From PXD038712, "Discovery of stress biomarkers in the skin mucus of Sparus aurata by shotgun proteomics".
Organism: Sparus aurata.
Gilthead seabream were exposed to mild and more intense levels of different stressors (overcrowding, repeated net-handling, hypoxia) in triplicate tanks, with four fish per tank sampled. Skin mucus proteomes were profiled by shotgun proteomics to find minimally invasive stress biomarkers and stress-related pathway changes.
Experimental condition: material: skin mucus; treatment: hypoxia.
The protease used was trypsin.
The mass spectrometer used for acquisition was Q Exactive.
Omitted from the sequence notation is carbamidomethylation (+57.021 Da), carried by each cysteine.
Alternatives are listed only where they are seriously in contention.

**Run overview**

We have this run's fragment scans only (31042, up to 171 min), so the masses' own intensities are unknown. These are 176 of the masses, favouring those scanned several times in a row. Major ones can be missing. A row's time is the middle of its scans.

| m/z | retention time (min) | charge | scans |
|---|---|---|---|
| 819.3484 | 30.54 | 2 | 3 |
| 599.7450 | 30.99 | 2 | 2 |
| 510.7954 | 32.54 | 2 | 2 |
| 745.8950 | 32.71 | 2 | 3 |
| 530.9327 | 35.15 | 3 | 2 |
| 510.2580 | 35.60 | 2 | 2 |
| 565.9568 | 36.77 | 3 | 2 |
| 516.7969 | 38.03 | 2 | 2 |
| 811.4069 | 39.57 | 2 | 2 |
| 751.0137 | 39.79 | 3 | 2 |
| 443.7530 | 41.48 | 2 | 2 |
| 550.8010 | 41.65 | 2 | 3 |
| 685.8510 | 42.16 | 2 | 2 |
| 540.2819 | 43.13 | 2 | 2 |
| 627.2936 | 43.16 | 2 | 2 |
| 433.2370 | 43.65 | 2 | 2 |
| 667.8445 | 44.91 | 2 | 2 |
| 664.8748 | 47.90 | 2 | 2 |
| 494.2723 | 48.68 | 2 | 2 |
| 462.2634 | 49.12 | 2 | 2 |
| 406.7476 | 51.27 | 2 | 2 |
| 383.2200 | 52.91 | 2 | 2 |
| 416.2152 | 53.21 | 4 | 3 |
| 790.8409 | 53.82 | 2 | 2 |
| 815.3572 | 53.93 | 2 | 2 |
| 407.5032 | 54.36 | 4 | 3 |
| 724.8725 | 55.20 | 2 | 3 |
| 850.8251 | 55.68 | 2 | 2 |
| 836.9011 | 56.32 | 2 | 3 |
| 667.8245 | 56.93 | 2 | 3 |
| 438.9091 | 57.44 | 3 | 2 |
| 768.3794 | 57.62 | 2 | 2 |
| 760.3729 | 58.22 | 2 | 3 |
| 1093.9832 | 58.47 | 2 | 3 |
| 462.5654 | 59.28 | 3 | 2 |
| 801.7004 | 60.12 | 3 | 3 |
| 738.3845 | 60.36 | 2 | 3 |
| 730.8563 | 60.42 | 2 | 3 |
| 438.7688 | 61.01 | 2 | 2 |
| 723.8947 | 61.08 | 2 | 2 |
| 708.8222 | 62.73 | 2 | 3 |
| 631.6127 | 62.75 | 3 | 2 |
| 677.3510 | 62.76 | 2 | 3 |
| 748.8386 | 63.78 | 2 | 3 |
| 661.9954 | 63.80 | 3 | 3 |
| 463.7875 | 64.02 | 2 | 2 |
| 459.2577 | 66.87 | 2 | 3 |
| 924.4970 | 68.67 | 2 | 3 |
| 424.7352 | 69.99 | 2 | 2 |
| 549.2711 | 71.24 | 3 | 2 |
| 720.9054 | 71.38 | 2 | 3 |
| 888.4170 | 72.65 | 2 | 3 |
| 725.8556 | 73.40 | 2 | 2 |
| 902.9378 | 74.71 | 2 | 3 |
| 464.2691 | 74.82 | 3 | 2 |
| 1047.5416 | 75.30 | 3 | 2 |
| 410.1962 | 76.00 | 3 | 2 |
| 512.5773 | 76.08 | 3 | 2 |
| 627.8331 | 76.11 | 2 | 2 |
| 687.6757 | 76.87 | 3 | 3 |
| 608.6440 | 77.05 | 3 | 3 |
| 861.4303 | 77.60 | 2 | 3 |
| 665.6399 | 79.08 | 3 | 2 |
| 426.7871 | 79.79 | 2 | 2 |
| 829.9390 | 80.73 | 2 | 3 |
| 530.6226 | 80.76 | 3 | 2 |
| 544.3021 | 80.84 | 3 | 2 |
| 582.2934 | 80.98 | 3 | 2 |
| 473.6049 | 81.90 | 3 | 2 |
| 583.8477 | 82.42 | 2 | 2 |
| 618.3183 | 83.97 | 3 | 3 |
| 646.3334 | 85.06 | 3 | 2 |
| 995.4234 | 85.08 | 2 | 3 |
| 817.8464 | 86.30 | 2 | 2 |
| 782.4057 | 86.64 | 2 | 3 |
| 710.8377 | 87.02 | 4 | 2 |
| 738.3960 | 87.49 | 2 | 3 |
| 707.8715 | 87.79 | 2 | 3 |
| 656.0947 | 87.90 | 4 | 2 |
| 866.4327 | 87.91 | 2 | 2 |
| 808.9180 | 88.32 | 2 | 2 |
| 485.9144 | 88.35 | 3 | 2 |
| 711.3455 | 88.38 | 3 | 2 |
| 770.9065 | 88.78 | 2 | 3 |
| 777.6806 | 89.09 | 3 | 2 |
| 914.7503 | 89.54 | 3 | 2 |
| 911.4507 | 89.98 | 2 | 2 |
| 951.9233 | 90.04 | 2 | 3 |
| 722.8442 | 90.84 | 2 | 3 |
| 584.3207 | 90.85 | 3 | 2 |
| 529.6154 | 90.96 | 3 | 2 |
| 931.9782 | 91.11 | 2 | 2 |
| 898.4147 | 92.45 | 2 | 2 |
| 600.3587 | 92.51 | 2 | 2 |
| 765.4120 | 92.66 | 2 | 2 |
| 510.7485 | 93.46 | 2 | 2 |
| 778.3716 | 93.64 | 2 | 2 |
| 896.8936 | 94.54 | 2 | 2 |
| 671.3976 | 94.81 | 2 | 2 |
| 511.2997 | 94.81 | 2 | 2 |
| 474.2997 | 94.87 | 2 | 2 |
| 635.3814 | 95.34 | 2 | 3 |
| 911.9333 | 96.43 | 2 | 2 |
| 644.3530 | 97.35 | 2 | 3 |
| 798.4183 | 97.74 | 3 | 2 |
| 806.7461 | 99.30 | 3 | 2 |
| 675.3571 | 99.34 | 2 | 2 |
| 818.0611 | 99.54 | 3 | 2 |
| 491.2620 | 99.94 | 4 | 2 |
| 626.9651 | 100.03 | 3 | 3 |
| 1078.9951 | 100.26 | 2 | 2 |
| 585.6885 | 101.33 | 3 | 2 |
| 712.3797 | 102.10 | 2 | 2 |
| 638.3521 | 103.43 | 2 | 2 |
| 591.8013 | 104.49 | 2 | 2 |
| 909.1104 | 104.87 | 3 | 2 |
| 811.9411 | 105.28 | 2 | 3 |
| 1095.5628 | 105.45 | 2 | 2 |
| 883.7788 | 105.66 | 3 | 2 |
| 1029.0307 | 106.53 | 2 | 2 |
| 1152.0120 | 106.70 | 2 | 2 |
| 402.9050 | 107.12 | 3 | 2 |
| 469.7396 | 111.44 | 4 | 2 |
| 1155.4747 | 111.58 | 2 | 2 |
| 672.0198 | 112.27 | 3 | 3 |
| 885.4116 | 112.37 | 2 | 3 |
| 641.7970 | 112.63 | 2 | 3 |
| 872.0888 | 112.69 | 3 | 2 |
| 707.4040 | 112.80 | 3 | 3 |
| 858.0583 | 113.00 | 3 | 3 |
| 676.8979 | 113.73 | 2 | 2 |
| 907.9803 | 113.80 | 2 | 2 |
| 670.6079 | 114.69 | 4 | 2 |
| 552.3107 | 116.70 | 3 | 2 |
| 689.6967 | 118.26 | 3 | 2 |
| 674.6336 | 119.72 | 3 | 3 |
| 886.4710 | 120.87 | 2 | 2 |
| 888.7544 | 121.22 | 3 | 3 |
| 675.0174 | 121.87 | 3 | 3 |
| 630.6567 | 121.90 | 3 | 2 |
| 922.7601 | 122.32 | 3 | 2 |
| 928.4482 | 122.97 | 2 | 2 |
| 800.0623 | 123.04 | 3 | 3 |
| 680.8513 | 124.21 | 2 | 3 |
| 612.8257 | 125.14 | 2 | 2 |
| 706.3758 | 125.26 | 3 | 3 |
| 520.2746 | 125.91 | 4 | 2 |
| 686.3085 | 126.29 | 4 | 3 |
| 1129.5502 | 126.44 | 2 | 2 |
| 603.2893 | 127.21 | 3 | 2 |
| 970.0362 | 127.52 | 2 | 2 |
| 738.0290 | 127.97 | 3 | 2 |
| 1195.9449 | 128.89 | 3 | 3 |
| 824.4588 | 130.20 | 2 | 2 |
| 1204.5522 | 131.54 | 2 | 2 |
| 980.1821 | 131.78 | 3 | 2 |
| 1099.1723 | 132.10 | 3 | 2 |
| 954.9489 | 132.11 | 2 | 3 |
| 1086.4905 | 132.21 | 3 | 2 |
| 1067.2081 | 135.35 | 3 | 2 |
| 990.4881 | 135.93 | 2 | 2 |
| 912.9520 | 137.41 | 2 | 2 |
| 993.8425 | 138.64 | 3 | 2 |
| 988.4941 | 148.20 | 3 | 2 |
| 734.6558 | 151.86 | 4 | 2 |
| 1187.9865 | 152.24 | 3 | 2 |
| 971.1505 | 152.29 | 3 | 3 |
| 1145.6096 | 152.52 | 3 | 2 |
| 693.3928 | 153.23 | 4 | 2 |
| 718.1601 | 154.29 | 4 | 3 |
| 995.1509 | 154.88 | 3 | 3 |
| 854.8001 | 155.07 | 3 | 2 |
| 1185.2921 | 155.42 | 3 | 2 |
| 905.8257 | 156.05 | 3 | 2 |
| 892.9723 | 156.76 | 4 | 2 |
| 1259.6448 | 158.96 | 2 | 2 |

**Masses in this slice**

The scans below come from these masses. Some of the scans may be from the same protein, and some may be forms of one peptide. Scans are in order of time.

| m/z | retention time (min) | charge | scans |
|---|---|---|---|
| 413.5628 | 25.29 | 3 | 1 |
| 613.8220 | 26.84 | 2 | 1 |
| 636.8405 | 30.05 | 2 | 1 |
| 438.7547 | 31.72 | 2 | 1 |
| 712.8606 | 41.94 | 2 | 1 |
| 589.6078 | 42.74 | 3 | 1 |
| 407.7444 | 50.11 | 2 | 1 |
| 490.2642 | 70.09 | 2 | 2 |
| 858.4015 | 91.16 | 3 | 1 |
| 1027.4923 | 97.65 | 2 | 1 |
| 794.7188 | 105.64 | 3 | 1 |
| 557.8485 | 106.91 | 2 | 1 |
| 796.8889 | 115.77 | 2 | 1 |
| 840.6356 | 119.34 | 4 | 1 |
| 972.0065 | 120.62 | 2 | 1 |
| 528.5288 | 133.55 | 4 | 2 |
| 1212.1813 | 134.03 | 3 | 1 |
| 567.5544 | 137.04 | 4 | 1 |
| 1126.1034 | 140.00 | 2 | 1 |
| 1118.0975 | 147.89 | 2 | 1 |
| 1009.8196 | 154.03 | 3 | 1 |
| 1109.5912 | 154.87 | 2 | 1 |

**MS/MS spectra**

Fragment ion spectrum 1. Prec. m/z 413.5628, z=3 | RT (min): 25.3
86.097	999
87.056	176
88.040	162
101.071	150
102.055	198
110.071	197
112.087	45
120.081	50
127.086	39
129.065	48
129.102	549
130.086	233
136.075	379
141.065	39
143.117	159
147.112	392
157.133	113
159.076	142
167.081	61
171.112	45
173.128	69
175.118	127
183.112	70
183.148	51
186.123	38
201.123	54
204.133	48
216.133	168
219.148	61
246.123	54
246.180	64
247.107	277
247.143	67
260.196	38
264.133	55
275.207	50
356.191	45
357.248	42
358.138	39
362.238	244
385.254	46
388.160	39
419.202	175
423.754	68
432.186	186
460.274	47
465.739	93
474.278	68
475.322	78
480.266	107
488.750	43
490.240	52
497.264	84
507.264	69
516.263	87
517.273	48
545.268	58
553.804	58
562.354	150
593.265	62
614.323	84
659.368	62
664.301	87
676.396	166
Peak identities: 147.112: y1 | 275.207: y2 | 362.238: y3 | 475.322: y4 | 562.354: y5 | 676.396: y6 | 423.754: y8^2 | 474.278: y9^2 | 129.102: y1-18 | 130.086: y1-17 | 659.368: y6-17 | 432.186: b4-18 | 545.268: b5-18 | 101.071: a1 | 264.133: a2 | 141.065: internal TG-18 | 143.117: internal GI-28 | 159.076: internal TG | 171.112: internal GI | 173.128: internal SI-28 | 183.112: internal SI-18 | 201.123: internal SI | 216.133: internal SK | 86.097: L/I immonium | 87.056: N immonium | 136.075: Y immonium
Leading candidate: QYTGINSISKK 0.99

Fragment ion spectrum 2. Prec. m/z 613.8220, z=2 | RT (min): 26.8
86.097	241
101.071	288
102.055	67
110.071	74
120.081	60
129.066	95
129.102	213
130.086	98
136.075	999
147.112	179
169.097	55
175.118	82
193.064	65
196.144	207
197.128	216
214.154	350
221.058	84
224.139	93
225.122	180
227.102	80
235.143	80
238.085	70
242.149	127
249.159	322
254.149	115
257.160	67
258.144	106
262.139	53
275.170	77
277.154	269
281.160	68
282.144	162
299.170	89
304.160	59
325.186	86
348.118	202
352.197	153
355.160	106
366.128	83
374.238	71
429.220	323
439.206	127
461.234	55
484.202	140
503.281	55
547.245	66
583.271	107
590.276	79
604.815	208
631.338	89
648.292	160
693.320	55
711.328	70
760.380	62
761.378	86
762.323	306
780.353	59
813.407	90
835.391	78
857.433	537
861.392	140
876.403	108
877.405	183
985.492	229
Peak identities: 147.112: y1 | 275.170: y2 | 374.238: y3 | 503.281: y4 | 631.338: y5 | 760.380: y6 | 857.433: y7 | 429.220: y7^2 | 985.492: y9 | 242.149: b2 | 299.170: b3 | 129.102: y1-18 | 130.086: y1-17 | 257.160: y2-18 | 258.144: y2-17 | 224.139: b2-18 | 225.122: b2-17 | 281.160: b3-18 | 282.144: b3-17 | 352.197: b4-18 | 835.391: b8-18 | 101.071: a1 | 214.154: a2 | 604.815: precursor-18^2 | 129.066: internal GA | 169.097: internal AP | 227.102: internal PE | 355.160: internal PEQ | 484.202: internal PEQE | 583.271: internal PEQEV | 711.328: internal PEQEVQ | 86.097: L/I immonium | 102.055: E immonium
Leading candidate: QLGAPEQEVQK 0.99

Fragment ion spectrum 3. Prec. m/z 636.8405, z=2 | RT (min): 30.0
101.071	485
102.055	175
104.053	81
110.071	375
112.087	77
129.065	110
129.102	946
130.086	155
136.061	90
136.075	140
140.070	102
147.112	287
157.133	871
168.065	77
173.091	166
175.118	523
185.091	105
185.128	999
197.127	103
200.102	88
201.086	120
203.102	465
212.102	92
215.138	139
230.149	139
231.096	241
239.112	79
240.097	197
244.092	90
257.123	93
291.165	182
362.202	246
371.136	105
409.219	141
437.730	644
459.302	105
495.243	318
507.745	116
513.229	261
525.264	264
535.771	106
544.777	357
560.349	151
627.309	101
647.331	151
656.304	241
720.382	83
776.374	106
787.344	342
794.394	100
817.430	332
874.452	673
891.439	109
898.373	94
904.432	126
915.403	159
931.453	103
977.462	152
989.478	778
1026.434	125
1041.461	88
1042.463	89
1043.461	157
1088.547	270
Peak identities: 175.118: y1 | 459.302: y4 | 560.349: y5 | 720.382: y6 | 817.430: y7 | 409.219: y7^2 | 874.452: y8 | 437.730: y8^2 | 989.478: y9 | 495.243: y9^2 | 1088.547: y10 | 544.777: y10^2 | 185.128: b2 | 535.771: y10-18^2 | 157.133: a2 | 112.087: R-17 immonium
Leading candidate: ALVDGPCTGVKR 0.99

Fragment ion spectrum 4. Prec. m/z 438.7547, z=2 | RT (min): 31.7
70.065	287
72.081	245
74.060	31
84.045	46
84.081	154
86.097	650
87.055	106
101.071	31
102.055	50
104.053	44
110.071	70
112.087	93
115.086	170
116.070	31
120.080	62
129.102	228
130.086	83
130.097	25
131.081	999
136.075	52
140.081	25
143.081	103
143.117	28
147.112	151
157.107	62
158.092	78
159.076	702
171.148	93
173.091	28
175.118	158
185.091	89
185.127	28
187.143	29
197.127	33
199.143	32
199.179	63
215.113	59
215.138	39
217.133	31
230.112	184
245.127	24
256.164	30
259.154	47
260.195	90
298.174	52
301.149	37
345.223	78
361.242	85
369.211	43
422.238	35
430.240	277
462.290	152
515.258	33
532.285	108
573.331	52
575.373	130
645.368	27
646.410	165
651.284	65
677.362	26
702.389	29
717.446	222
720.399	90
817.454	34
Peak identities: 175.118: y1 | 345.223: y3 | 573.331: y5 | 720.399: y6 | 532.285: b4 | 645.368: b5 | 702.389: b6 | 157.107: y1-18 | 158.092: y1-17 | 215.113: y2-17 | 515.258: b4-17 | 430.240: precursor-17^2 | 72.081: V immonium | 84.045: E-18 immonium | 86.097: L/I immonium | 102.055: E immonium | 112.087: R-17 immonium | 120.080: F immonium
Leading candidate: RFVEIGR 0.99

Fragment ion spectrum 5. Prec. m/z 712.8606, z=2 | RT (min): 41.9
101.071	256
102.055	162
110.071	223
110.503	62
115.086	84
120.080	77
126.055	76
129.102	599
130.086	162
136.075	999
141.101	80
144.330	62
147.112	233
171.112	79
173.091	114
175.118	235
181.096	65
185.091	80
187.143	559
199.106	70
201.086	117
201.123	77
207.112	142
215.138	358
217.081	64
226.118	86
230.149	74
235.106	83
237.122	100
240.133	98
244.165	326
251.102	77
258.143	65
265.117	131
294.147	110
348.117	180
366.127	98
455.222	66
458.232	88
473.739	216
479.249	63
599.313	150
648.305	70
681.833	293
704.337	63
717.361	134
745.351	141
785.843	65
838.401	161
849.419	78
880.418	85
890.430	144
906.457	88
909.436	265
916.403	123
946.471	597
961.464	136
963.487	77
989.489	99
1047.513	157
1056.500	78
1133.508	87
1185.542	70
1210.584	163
Peak identities: 175.118: y1 | 849.419: y7 | 946.471: y8 | 473.739: y8^2 | 1047.513: y9 | 1210.584: y10 | 215.138: b2 | 479.249: b4 | 187.143: a2 | 110.071: H immonium | 136.075: Y immonium
Leading candidate: TLYTPSSTVHYR 0.90

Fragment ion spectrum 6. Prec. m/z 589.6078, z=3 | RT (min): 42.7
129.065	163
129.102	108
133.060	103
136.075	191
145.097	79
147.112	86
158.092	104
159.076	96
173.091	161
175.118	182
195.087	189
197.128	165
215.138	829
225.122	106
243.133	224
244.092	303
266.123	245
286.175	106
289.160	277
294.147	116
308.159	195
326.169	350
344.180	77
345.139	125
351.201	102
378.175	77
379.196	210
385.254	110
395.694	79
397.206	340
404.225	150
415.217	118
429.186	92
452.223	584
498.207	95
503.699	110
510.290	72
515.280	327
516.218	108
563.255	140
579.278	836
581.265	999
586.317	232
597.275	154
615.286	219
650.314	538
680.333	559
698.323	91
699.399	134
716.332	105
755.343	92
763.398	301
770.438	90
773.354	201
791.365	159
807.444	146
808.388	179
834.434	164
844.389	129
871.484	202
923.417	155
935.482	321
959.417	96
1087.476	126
Peak identities: 175.118: y1 | 289.160: y3 | 452.223: y4 | 581.265: y5 | 680.333: y6 | 808.388: y7 | 923.417: y8 | 195.087: b2 | 266.123: b3 | 429.186: b4 | 516.218: b5 | 615.286: b6 | 716.332: b7 | 773.354: b8 | 844.389: b9 | 959.417: b10 | 1087.476: b11 | 158.092: y1-17 | 563.255: y5-18 | 791.365: y7-17 | 395.694: y7-18^2 | 498.207: b5-18 | 597.275: b6-18 | 698.323: b7-18 | 755.343: b8-18 | 378.175: b8-18^2 | 129.065: internal GA | 159.076: internal TG | 244.092: internal DQ | 345.139: internal TGAD | 136.075: Y immonium
Leading candidate: GHAYSVTGADQVEYGGR 0.99
Apparently also in the isolation window: EITALAPSTM[+15.9949]K (2+, m/z 589.31): 147.112: y1 | 243.133: b2 | 294.147: y2 | 344.180: b3 | 415.217: b4 | 579.278: y5 | 650.314: y6 | 763.398: y7 | 834.434: y8 | 935.482: y9

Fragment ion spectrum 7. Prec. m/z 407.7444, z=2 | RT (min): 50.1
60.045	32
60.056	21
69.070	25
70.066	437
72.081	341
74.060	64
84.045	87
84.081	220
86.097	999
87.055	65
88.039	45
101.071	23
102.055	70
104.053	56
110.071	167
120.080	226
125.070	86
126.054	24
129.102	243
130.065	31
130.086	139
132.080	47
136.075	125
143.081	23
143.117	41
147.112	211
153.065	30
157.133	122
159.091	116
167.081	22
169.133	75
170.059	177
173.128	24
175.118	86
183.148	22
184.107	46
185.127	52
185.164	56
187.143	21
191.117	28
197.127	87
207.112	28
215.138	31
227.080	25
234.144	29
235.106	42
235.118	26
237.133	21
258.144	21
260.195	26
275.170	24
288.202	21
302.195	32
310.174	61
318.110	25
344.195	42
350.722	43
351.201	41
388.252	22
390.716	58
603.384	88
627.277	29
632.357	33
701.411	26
Peak identities: 147.112: y1 | 701.411: y6 | 351.201: y6^2 | 129.102: y1-18 | 130.086: y1-17 | 183.148: a2 | 169.133: internal PV-28 | 197.127: internal PV | 70.066: P immonium | 72.081: V immonium | 84.081: K-17 immonium | 86.097: L/I immonium | 87.055: N immonium | 104.053: M immonium
Leading candidate: LPVMLNK 0.50

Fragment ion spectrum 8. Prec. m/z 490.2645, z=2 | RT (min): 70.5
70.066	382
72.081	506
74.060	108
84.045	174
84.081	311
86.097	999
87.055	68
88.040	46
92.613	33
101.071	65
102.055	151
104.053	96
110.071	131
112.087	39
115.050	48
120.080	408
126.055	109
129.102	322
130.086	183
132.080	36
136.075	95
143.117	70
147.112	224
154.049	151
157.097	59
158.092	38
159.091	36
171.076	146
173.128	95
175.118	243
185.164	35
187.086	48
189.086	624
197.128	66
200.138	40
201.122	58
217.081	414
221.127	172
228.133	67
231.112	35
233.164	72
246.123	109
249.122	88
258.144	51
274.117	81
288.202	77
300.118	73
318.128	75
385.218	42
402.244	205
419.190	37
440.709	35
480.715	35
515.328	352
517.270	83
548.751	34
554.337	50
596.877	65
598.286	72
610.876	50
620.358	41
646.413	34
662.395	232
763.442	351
Peak identities: 175.118: y1 | 288.202: y2 | 402.244: y3 | 515.328: y4 | 662.395: y5 | 763.442: y6 | 217.081: b2 | 318.128: b3 | 158.092: y1-17 | 385.218: y3-17 | 300.118: b3-18 | 189.086: a2 | 200.138: internal IN-28 | 221.127: internal TF-28 | 228.133: internal IN | 231.112: internal TF-18 | 249.122: internal TF | 74.060: T immonium | 84.045: E-18 immonium | 86.097: L/I immonium | 87.055: N immonium | 102.055: E immonium | 112.087: R-17 immonium | 120.080: F immonium
Leading candidate: SETFINLR 0.99

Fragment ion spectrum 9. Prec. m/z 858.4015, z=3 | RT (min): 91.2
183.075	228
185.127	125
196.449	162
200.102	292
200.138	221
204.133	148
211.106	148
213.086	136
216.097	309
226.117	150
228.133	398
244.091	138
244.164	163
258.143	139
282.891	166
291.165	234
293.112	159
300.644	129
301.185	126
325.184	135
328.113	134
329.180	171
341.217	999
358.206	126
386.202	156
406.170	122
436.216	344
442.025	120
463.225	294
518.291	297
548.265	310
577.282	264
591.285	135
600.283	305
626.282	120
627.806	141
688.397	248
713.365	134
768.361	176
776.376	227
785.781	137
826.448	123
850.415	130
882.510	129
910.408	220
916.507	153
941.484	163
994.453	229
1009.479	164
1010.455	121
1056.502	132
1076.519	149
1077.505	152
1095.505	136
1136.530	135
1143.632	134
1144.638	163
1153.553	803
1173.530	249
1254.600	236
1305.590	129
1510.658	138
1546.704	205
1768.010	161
Peak identities: 463.225: y5 | 600.283: y6 | 300.644: y6^2 | 713.365: y7 | 826.448: y8 | 941.484: y9 | 1056.502: y10 | 1153.553: y11 | 577.282: y11^2 | 1254.600: y12 | 627.806: y12^2 | 1546.704: y14 | 226.117: b2 | 325.184: b3 | 1136.530: y11-17 | 436.216: b4-17 | 910.408: b8-18 | 1009.479: b9-18 | 1010.455: b9-17 | 328.113: internal PDD
Leading candidate: QPVQMESQVYETPDDIIHGSGSR 0.99

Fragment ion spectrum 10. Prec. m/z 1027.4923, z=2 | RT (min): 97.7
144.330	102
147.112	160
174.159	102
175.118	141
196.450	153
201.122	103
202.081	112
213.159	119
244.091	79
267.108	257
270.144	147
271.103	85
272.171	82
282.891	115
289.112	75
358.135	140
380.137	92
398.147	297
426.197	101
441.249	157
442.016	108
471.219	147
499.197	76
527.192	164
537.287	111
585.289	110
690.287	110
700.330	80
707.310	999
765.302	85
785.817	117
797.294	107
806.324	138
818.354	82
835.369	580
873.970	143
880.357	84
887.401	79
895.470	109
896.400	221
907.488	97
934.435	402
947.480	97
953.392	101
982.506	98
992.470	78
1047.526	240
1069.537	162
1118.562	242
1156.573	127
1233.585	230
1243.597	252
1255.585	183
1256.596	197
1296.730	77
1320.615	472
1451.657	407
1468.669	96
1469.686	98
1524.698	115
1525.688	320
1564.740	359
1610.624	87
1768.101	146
Peak identities: 175.118: y1 | 707.310: y6 | 835.369: y7 | 934.435: y8 | 1047.526: y9 | 1118.562: y10 | 1233.585: y11 | 1320.615: y12 | 1451.657: y13 | 1564.740: y14 | 202.081: b2 | 289.112: b3 | 690.287: y6-17 | 271.103: b3-18 | 358.135: b4-18 | 471.219: b5-18 | 585.289: b6-17 | 201.122: internal SL | 213.159: internal LV
Leading candidate: SNSSLLMSDALVQPSSTCR with an M+1 precursor 0.90

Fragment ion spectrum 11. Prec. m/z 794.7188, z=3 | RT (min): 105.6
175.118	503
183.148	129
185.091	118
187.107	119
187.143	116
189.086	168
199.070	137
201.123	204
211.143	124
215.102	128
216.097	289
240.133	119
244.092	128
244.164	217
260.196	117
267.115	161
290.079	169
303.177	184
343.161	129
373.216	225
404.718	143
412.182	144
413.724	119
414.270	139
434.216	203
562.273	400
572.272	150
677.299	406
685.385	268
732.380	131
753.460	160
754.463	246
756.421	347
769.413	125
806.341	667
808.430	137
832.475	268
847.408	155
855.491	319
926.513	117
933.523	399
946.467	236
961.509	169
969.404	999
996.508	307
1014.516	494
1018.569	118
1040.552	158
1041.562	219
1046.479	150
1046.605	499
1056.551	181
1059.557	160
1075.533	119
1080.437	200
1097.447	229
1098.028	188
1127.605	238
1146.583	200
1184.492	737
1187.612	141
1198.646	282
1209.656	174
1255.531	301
Peak identities: 175.118: y1 | 303.177: y2 | 434.216: y3 | 562.273: y4 | 677.299: y5 | 806.341: y6 | 969.404: y7 | 1184.492: y9 | 1255.531: y10 | 189.086: b2 | 769.413: b7 | 1014.516: b10 | 1127.605: b11 | 1198.646: b12 | 1080.437: y8-17 | 996.508: b10-18 | 183.148: internal PL-28 | 187.107: internal DV-28 | 201.123: internal VT | 211.143: internal PL | 215.102: internal DV | 216.097: internal SQ | 244.092: internal DQ
Leading candidate: STPLRDVTGSLASQYEDQMQR 0.99

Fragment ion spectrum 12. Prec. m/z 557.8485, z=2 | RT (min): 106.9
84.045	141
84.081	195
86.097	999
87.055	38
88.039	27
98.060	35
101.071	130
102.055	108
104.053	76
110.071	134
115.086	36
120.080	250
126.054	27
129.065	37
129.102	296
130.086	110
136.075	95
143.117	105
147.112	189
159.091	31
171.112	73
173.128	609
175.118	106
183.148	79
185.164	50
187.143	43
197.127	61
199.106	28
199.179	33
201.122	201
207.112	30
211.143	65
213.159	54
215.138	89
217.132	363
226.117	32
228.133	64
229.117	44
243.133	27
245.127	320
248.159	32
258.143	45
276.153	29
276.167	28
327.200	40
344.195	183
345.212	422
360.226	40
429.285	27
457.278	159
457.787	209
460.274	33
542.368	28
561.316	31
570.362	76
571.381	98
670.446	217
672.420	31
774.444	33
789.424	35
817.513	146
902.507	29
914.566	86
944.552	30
Peak identities: 147.112: y1 | 248.159: y2 | 345.212: y3 | 571.381: y5 | 670.446: y6 | 817.513: y7 | 914.566: y8 | 457.787: y8^2 | 201.122: b2 | 129.102: y1-18 | 130.086: y1-17 | 327.200: y3-18 | 173.128: a2 | 171.112: internal PT-28 | 183.148: internal IP-28 | 185.164: internal VI-28 | 197.127: internal VP | 199.106: internal PT | 211.143: internal IP | 213.159: internal VI | 217.132: internal PF-28 | 245.127: internal PF | 344.195: internal VPF | 360.226: internal FVI | 457.278: internal PFVI | 570.362: internal PFVII | 84.081: K-17 immonium | 86.097: L/I immonium | 120.080: F immonium
Leading candidate: TVPFVIIPTK 0.99

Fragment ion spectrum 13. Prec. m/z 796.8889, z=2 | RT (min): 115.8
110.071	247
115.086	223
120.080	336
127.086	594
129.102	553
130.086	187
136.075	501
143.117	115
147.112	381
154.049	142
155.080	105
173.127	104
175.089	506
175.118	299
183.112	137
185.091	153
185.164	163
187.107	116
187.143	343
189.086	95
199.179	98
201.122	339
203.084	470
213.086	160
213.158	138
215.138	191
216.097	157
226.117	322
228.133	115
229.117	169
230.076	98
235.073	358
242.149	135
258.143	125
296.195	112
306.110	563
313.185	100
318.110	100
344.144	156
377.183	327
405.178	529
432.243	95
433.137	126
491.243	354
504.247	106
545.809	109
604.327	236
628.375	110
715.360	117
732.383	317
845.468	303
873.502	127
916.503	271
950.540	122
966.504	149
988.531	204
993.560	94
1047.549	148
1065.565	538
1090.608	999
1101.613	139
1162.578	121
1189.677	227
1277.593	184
Peak identities: 147.112: y1 | 491.243: y4 | 604.327: y5 | 732.383: y6 | 845.468: y7 | 916.503: y8 | 1047.549: y9 | 1162.578: y10 | 1277.593: y11 | 203.084: b2 | 129.102: y1-18 | 130.086: y1-17 | 258.143: y2-18 | 715.360: y6-17 | 175.089: a2 | 313.185: internal AIQ | 318.110: internal DMA | 344.144: internal LDD | 433.137: internal DDMA
Leading candidate: AMLDDMAIQLSQEK 0.99
Apparently also in the isolation window: VQQRPLLDDPQLDSGALIDVAK (3+, m/z 797.77): 228.133: b2 | 432.243: y4 | 873.502: y9 | 950.540: b8 | 988.531: y10 | 1065.565: b9 | 1101.613: y11

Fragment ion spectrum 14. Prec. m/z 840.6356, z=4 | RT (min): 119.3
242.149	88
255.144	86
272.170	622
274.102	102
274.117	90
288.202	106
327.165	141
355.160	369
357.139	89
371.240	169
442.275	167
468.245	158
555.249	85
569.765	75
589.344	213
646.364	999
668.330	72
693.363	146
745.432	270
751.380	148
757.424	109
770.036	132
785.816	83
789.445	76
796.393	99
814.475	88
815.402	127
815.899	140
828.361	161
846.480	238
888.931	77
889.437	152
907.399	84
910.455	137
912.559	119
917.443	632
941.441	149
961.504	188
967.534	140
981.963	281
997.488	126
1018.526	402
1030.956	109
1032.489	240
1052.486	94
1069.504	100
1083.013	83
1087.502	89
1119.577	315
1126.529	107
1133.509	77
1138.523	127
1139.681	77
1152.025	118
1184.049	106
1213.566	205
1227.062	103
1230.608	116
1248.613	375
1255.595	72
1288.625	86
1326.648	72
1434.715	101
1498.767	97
Peak identities: 288.202: y2 | 693.363: y12^2 | 815.402: y14^2 | 888.931: y15^2 | 917.443: y16^2 | 981.963: y17^2 | 1032.489: y18^2 | 1083.013: y19^2 | 1126.529: y20^2 | 1227.062: y23^2 | 907.399: b8 | 815.899: y14^2 isotope | 889.437: y15^2 isotope
Leading candidate: VNGCYEALSGGSTTEGFEDFTGGIAERHELR 0.90

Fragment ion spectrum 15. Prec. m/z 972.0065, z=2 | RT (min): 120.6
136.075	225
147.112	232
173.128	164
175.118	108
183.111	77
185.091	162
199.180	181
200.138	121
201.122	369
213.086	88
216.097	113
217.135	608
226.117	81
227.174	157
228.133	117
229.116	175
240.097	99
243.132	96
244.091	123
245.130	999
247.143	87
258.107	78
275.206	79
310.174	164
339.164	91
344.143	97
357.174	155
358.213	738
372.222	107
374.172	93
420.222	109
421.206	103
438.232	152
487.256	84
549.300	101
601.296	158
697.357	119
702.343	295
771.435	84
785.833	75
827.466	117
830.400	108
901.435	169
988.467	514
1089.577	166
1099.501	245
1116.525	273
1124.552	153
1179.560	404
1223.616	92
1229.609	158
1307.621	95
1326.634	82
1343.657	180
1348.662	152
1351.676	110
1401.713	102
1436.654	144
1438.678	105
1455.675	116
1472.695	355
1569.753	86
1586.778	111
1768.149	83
Peak identities: 147.112: y1 | 310.174: y2 | 438.232: y3 | 601.296: y4 | 702.343: y5 | 830.400: y6 | 901.435: y7 | 988.467: y8 | 1116.525: y9 | 1229.609: y10 | 1343.657: y11 | 1472.695: y12 | 245.130: b2 | 358.213: b3 | 827.466: b7 | 420.222: y3-18 | 421.206: y3-17 | 1099.501: y9-17 | 1326.634: y11-17 | 1455.675: y12-17 | 697.357: b6-17 | 217.135: a2 | 199.180: internal LL-28 | 216.097: internal QS | 227.174: internal LL | 243.132: internal IE | 244.091: internal EN | 339.164: internal IEN-18 | 357.174: internal IEN | 136.075: Y immonium
Leading candidate: MLLIENLQSAQTYQYK 0.90
Apparently also in the isolation window: QVFMSQVTTETEFLQR (2+, m/z 972.47): 175.118: y1 | 228.133: b2 | 1124.552: y9 | 1223.616: y10 | 1351.676: y11 | 1569.753: y13

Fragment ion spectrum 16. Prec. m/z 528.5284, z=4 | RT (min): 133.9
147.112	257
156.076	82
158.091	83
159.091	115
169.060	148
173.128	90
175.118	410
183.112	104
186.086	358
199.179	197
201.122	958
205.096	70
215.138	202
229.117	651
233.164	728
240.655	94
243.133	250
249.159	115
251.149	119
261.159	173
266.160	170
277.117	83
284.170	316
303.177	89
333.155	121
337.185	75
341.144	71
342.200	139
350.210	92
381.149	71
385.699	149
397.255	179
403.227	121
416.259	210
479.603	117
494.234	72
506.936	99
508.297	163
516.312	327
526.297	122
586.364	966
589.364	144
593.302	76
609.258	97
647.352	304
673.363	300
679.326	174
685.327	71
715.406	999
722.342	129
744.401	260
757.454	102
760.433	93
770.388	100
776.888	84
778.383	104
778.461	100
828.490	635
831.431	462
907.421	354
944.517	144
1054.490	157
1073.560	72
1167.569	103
Peak identities: 147.112: y1 | 284.170: y2 | 397.255: y3 | 526.297: y4 | 673.363: y5 | 337.185: y5^2 | 744.401: y6 | 831.431: y7 | 944.517: y8 | 1073.560: y9 | 776.888: y14^2 | 261.159: b2 | 1167.569: b11 | 266.160: y2-18 | 233.164: a2 | 333.155: internal FGQ | 342.200: internal VEI | 381.149: internal AGHD
Leading candidate: LFGQLAGHDVEISAFELHK 0.99

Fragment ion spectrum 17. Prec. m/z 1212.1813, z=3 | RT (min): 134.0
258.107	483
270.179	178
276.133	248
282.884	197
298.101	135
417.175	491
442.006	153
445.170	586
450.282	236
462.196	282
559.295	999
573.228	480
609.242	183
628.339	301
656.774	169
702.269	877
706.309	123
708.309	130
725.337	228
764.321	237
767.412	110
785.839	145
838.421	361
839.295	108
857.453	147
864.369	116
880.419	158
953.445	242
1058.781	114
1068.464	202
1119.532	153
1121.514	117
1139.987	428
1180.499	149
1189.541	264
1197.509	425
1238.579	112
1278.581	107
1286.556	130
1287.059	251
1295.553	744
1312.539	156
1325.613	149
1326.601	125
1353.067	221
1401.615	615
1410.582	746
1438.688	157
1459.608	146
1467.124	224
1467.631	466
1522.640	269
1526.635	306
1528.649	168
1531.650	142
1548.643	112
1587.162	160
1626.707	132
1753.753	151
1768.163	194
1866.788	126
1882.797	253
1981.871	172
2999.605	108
Peak identities: 450.282: y3 | 725.337: y5 | 838.421: y6 | 953.445: y7 | 1068.464: y8 | 1197.509: y9 | 1312.539: y10 | 656.774: y10^2 | 706.309: y11^2 | 1526.635: y12 | 1753.753: y14 | 1882.797: y15 | 1981.871: y16 | 1139.987: y18^2 | 1295.553: y21^2 | 1353.067: y22^2 | 1410.582: y23^2 | 1467.124: y24^2 | 1531.650: y25^2 | 298.101: b3 | 445.170: b4 | 573.228: b5 | 702.269: b6 | 708.309: y5-17 | 1180.499: y9-17 | 1286.556: y21-18^2 | 1522.640: y25-18^2 | 1587.162: y26-17^2 | 417.175: a4 | 258.107: internal QE | 276.133: internal FQ | 462.196: internal ADFQ | 609.242: internal PVDCH | 1287.059: y21-18^2 isotope | 1467.631: y24^2 isotope
Leading candidate: [-17.0265]-QADFQEIDDPVDCHVEQVDVDEDDICDRFK 0.99

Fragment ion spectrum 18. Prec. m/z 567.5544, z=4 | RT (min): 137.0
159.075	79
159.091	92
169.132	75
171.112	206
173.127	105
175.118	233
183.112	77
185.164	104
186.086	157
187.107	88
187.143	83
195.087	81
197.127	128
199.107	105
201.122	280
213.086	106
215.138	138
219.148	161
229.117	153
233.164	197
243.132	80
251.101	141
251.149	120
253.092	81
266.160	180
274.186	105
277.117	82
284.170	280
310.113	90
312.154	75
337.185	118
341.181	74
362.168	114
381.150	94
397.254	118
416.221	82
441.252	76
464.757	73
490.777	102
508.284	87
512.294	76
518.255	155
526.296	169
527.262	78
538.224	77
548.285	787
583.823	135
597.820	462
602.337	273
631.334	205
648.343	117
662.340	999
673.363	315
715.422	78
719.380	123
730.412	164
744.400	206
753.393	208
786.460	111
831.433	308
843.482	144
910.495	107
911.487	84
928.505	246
Against scan 16, this peptide measures about 156.10 Da heavier. Shared peaks include that scan's y2, y3, y4, y5, y5^2, y6 and y7.
Peak identities: 284.170: y2 | 397.254: y3 | 526.296: y4 | 673.363: y5 | 337.185: y5^2 | 744.400: y6 | 831.433: y7 | 416.221: y7^2 | 602.337: b5 | 715.422: b6 | 786.460: b7 | 843.482: b8 | 490.777: b9^2 | 548.285: b10^2 | 597.820: b11^2 | 662.340: b12^2 | 266.160: y2-18 | 508.284: y4-18 | 753.393: b14-18^2 | 159.075: internal SA | 173.127: internal IS-28 | 183.112: internal IS-18 | 186.086: internal GQ | 195.087: internal GH | 201.122: internal IS | 215.138: internal EI-28 | 229.117: internal VE | 243.132: internal EI | 251.149: internal LH | 253.092: internal HD | 277.117: internal FE | 310.113: internal GHD | 381.150: internal AGHD | 527.262: internal FELH
Leading candidate: RLFGQLAGHDVEISAFELHK 0.99

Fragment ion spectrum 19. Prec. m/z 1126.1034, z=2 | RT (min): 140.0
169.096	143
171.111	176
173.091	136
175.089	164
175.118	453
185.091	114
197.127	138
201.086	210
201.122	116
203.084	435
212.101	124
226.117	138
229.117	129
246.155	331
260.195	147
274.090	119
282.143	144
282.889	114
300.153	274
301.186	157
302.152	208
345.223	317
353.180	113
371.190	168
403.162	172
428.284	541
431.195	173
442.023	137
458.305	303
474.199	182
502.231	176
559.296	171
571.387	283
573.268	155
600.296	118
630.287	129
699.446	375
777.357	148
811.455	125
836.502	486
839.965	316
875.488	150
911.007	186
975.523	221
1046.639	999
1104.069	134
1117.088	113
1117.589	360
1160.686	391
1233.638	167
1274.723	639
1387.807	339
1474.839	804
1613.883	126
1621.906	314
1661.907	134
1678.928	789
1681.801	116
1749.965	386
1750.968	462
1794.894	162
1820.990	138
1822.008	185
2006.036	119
Peak identities: 175.118: y1 | 246.155: y2 | 345.223: y3 | 458.305: y4 | 571.387: y5 | 699.446: y6 | 836.502: y7 | 1046.639: y9 | 1160.686: y10 | 1274.723: y11 | 1387.807: y12 | 1474.839: y13 | 1621.906: y14 | 811.455: y14^2 | 1678.928: y15 | 839.965: y15^2 | 1749.965: y16 | 875.488: y16^2 | 1820.990: y17 | 911.007: y17^2 | 975.523: y18^2 | 203.084: b2 | 302.152: b3 | 431.195: b4 | 502.231: b5 | 573.268: b6 | 630.287: b7 | 777.357: b8 | 2006.036: b19 | 1661.907: y15-17 | 175.089: a2 | 1117.088: precursor-18^2 | 1117.589: precursor-17^2 | 171.111: internal AV | 173.091: internal EA-28 | 201.086: internal EA | 201.122: internal SL | 212.101: internal NP | 229.117: internal VE | 282.143: internal AVE-18 | 300.153: internal AVE | 371.190: internal AVEA | 1750.968: y16 isotope | 1822.008: y17 isotope
Leading candidate: MAVEAAGFSLNNPLHQIIVAR 0.99

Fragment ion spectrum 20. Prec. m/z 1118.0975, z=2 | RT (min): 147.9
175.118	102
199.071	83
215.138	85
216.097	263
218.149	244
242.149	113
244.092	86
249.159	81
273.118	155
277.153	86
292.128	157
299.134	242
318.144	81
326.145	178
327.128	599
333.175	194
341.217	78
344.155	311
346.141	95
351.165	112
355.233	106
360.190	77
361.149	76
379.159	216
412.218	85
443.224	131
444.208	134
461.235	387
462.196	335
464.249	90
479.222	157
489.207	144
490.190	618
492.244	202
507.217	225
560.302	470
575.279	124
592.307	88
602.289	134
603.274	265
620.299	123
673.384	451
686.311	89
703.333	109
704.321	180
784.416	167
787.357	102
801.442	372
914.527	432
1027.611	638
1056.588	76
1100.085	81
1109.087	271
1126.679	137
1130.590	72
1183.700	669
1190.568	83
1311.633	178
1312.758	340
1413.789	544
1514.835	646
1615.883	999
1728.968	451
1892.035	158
Peak identities: 218.149: y2 | 333.175: y3 | 461.235: y4 | 560.302: y5 | 673.384: y6 | 801.442: y7 | 914.527: y8 | 1027.611: y9 | 1126.679: y10 | 1183.700: y11 | 1413.789: y13 | 1514.835: y14 | 1615.883: y15 | 1728.968: y16 | 1892.035: y17 | 216.097: b2 | 273.118: b3 | 344.155: b4 | 507.217: b5 | 620.299: b6 | 443.224: y4-18 | 444.208: y4-17 | 784.416: y7-17 | 199.071: b2-17 | 326.145: b4-18 | 327.128: b4-17 | 489.207: b5-18 | 490.190: b5-17 | 602.289: b6-18 | 603.274: b6-17 | 703.333: b7-18 | 704.321: b7-17 | 1190.568: b12-18 | 479.222: a5 | 592.307: a6 | 1109.087: precursor-18^2 | 215.138: internal LT | 242.149: internal LQ | 244.092: internal QD | 249.159: internal YL-28 | 277.153: internal YL | 292.128: internal GAY | 341.217: internal QLV | 355.233: internal LLQ | 379.159: internal SGAY
Leading candidate: QSGAYLTTTEGVLLQLVQDAK 0.99

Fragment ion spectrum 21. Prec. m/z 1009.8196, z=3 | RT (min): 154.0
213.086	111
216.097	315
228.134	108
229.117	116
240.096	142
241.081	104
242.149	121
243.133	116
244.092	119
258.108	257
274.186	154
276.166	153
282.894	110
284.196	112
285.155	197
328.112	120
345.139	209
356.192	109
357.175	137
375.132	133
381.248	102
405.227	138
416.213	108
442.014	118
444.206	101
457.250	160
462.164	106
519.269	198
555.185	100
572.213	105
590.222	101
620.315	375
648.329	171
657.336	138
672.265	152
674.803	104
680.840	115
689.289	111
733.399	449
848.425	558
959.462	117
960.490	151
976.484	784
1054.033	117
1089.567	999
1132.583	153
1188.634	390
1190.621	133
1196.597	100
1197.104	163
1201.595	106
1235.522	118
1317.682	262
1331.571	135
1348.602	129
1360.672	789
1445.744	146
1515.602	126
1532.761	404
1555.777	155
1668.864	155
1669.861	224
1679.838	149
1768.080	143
Peak identities: 274.186: y2 | 405.227: y3 | 519.269: y4 | 620.315: y5 | 733.399: y6 | 848.425: y7 | 976.484: y8 | 1089.567: y9 | 1188.634: y10 | 1317.682: y11 | 1445.744: y12 | 1532.761: y13 | 1679.838: y14 | 244.092: b2 | 375.132: b3 | 462.164: b4 | 590.222: b5 | 689.289: b6 | 1235.522: b11 | 1348.602: b12 | 959.462: y8-17 | 572.213: b5-18 | 672.265: b6-17 | 1331.571: b12-17 | 216.097: a2 | 228.134: internal QV | 229.117: internal EV | 240.096: internal EQ-18 | 242.149: internal QL | 258.108: internal EQ | 345.139: internal SQE | 357.175: internal QEV | 416.213: internal SQVT | 444.206: internal SQEV
Leading candidate: QDMSQVTSTEQLFSQEVIQDLTNMVR 0.99

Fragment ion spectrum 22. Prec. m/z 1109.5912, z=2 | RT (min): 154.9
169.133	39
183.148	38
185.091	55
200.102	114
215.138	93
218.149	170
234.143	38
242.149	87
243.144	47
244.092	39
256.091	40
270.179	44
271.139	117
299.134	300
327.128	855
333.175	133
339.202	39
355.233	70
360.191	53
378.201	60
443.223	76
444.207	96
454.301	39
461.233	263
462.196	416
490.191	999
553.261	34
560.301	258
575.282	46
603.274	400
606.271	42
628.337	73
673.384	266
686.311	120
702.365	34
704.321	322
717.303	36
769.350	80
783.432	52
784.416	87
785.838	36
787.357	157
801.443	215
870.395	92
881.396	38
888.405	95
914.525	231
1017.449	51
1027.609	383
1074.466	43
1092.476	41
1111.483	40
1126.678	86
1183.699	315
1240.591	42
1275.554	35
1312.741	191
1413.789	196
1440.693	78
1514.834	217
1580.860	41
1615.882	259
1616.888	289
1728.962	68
Relative to scan 20, this peptide measures about 17.01 Da lighter. The peaks in common include scan 20's y8, y9, y10, y11, y13, y14, y15 and y16. Moved by the same mass: that scan's b6 to 603.274.
Peak identities: 218.149: y2 | 333.175: y3 | 461.233: y4 | 560.301: y5 | 673.384: y6 | 801.443: y7 | 914.525: y8 | 1027.609: y9 | 1126.678: y10 | 1183.699: y11 | 1312.741: y12 | 1413.789: y13 | 1514.834: y14 | 1615.882: y15 | 1728.962: y16 | 256.091: b3 | 327.128: b4 | 490.191: b5 | 603.274: b6 | 704.321: b7 | 1092.476: b11 | 443.223: y4-18 | 444.207: y4-17 | 783.432: y7-18 | 784.416: y7-17 | 686.311: b7-18 | 787.357: b8-18 | 888.405: b9-18 | 1017.449: b10-18 | 1074.466: b11-18 | 299.134: a4 | 462.196: a5 | 575.282: a6 | 215.138: internal LT | 242.149: internal LQ | 244.092: internal QD | 270.179: internal GVL | 355.233: internal LLQ | 360.191: internal YLT-18 | 378.201: internal YLT | 454.301: internal VLLQ | 1616.888: y15 isotope
Leading candidate: [-17.0265]-QSGAYLTTTEGVLLQLVQDAK 0.90
Apparently also in the isolation window: GAAAIFMMQLDDHLGGSPIQYTEFQNEESK (3+, m/z 1109.84): 200.102: b3 | 234.143: y2 | 271.139: b4 | 606.271: y5 | 881.396: y7 | 1111.483: y9

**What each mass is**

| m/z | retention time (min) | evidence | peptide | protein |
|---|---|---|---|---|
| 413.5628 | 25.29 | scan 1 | QYTGINSISKK | Uncharacterized protein (A0A671WX96) |
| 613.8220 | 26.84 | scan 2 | QLGAPEQEVQK | AP2A2 |
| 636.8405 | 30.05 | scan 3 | ALVDGPCTGVKR | RPL14 |
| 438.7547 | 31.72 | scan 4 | RFVEIGR | RPL14 |
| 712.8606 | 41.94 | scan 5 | TLYTPSSTVHYR | Complement C3-like (A0A671XQY0) |
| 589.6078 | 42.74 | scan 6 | GHAYSVTGADQVEYGGR | Calpain-2 catalytic subunit (A0A671YMV5) |
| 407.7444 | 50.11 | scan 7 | LPVMLNK (uncertain) | AP2A2, if the peptide is right |
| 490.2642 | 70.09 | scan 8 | SETFINLR | Calpain-2 catalytic subunit (A0A671YMV5) |
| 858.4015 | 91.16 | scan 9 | QPVQMESQVYETPDDIIHGSGSR | hexokinase (A0A671VZJ5) |
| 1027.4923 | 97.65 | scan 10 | SNSSLLMSDALVQPSSTCR with an M+1 precursor | - |
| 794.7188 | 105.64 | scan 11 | STPLRDVTGSLASQYEDQMQR | Complement C3-like (A0A671XQY0) |
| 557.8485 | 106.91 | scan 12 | TVPFVIIPTK | Complement C3-like (A0A671XQY0) |
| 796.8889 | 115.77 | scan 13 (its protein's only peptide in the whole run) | AMLDDMAIQLSQEK | GRIPAP1 (rests on one peptide) |
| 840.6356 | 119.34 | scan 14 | VNGCYEALSGGSTTEGFEDFTGGIAERHELR | Calpain-2 catalytic subunit (A0A671YMV5) |
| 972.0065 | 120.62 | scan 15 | MLLIENLQSAQTYQYK | ITGB4 |
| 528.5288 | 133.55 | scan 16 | LFGQLAGHDVEISAFELHK | Calpain-2 catalytic subunit (A0A671YMV5) |
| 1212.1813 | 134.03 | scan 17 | [-17.0265]-QADFQEIDDPVDCHVEQVDVDEDDICDRFK | Calpain-2 catalytic subunit (A0A671YMV5) |
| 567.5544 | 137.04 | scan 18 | RLFGQLAGHDVEISAFELHK | Calpain-2 catalytic subunit (A0A671YMV5) |
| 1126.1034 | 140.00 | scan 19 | MAVEAAGFSLNNPLHQIIVAR | Calpain-2 catalytic subunit (A0A671YMV5) |
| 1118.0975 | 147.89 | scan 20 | QSGAYLTTTEGVLLQLVQDAK | ISOC2 |
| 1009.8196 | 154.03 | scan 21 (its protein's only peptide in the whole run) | QDMSQVTSTEQLFSQEVIQDLTNMVR | AGO4 (rests on one peptide) |
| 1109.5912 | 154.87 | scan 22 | [-17.0265]-QSGAYLTTTEGVLLQLVQDAK | ISOC2 |

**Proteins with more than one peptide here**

- Scans 3 and 4: 2 peptides of Large ribosomal subunit protein eL14 (RPL14, A0A671UJY1). These scans cover residues 5-11 and 36-47 of its 137 residues.
- Scans 5, 11 and 12: 3 peptides of Complement C3-like (LOC115582832, A0A671XQY0). These scans cover residues 135-146, 660-680 and 886-895 of its 1651 residues.
- Scans 6, 8, 14, 16, 17, 18 and 19: 7 peptides of Calpain-2 catalytic subunit (LOC115597147, A0A671YMV5). These scans cover residues 188-218, 261-277, 462-469, 506-555 and 629-649 of its 700 residues.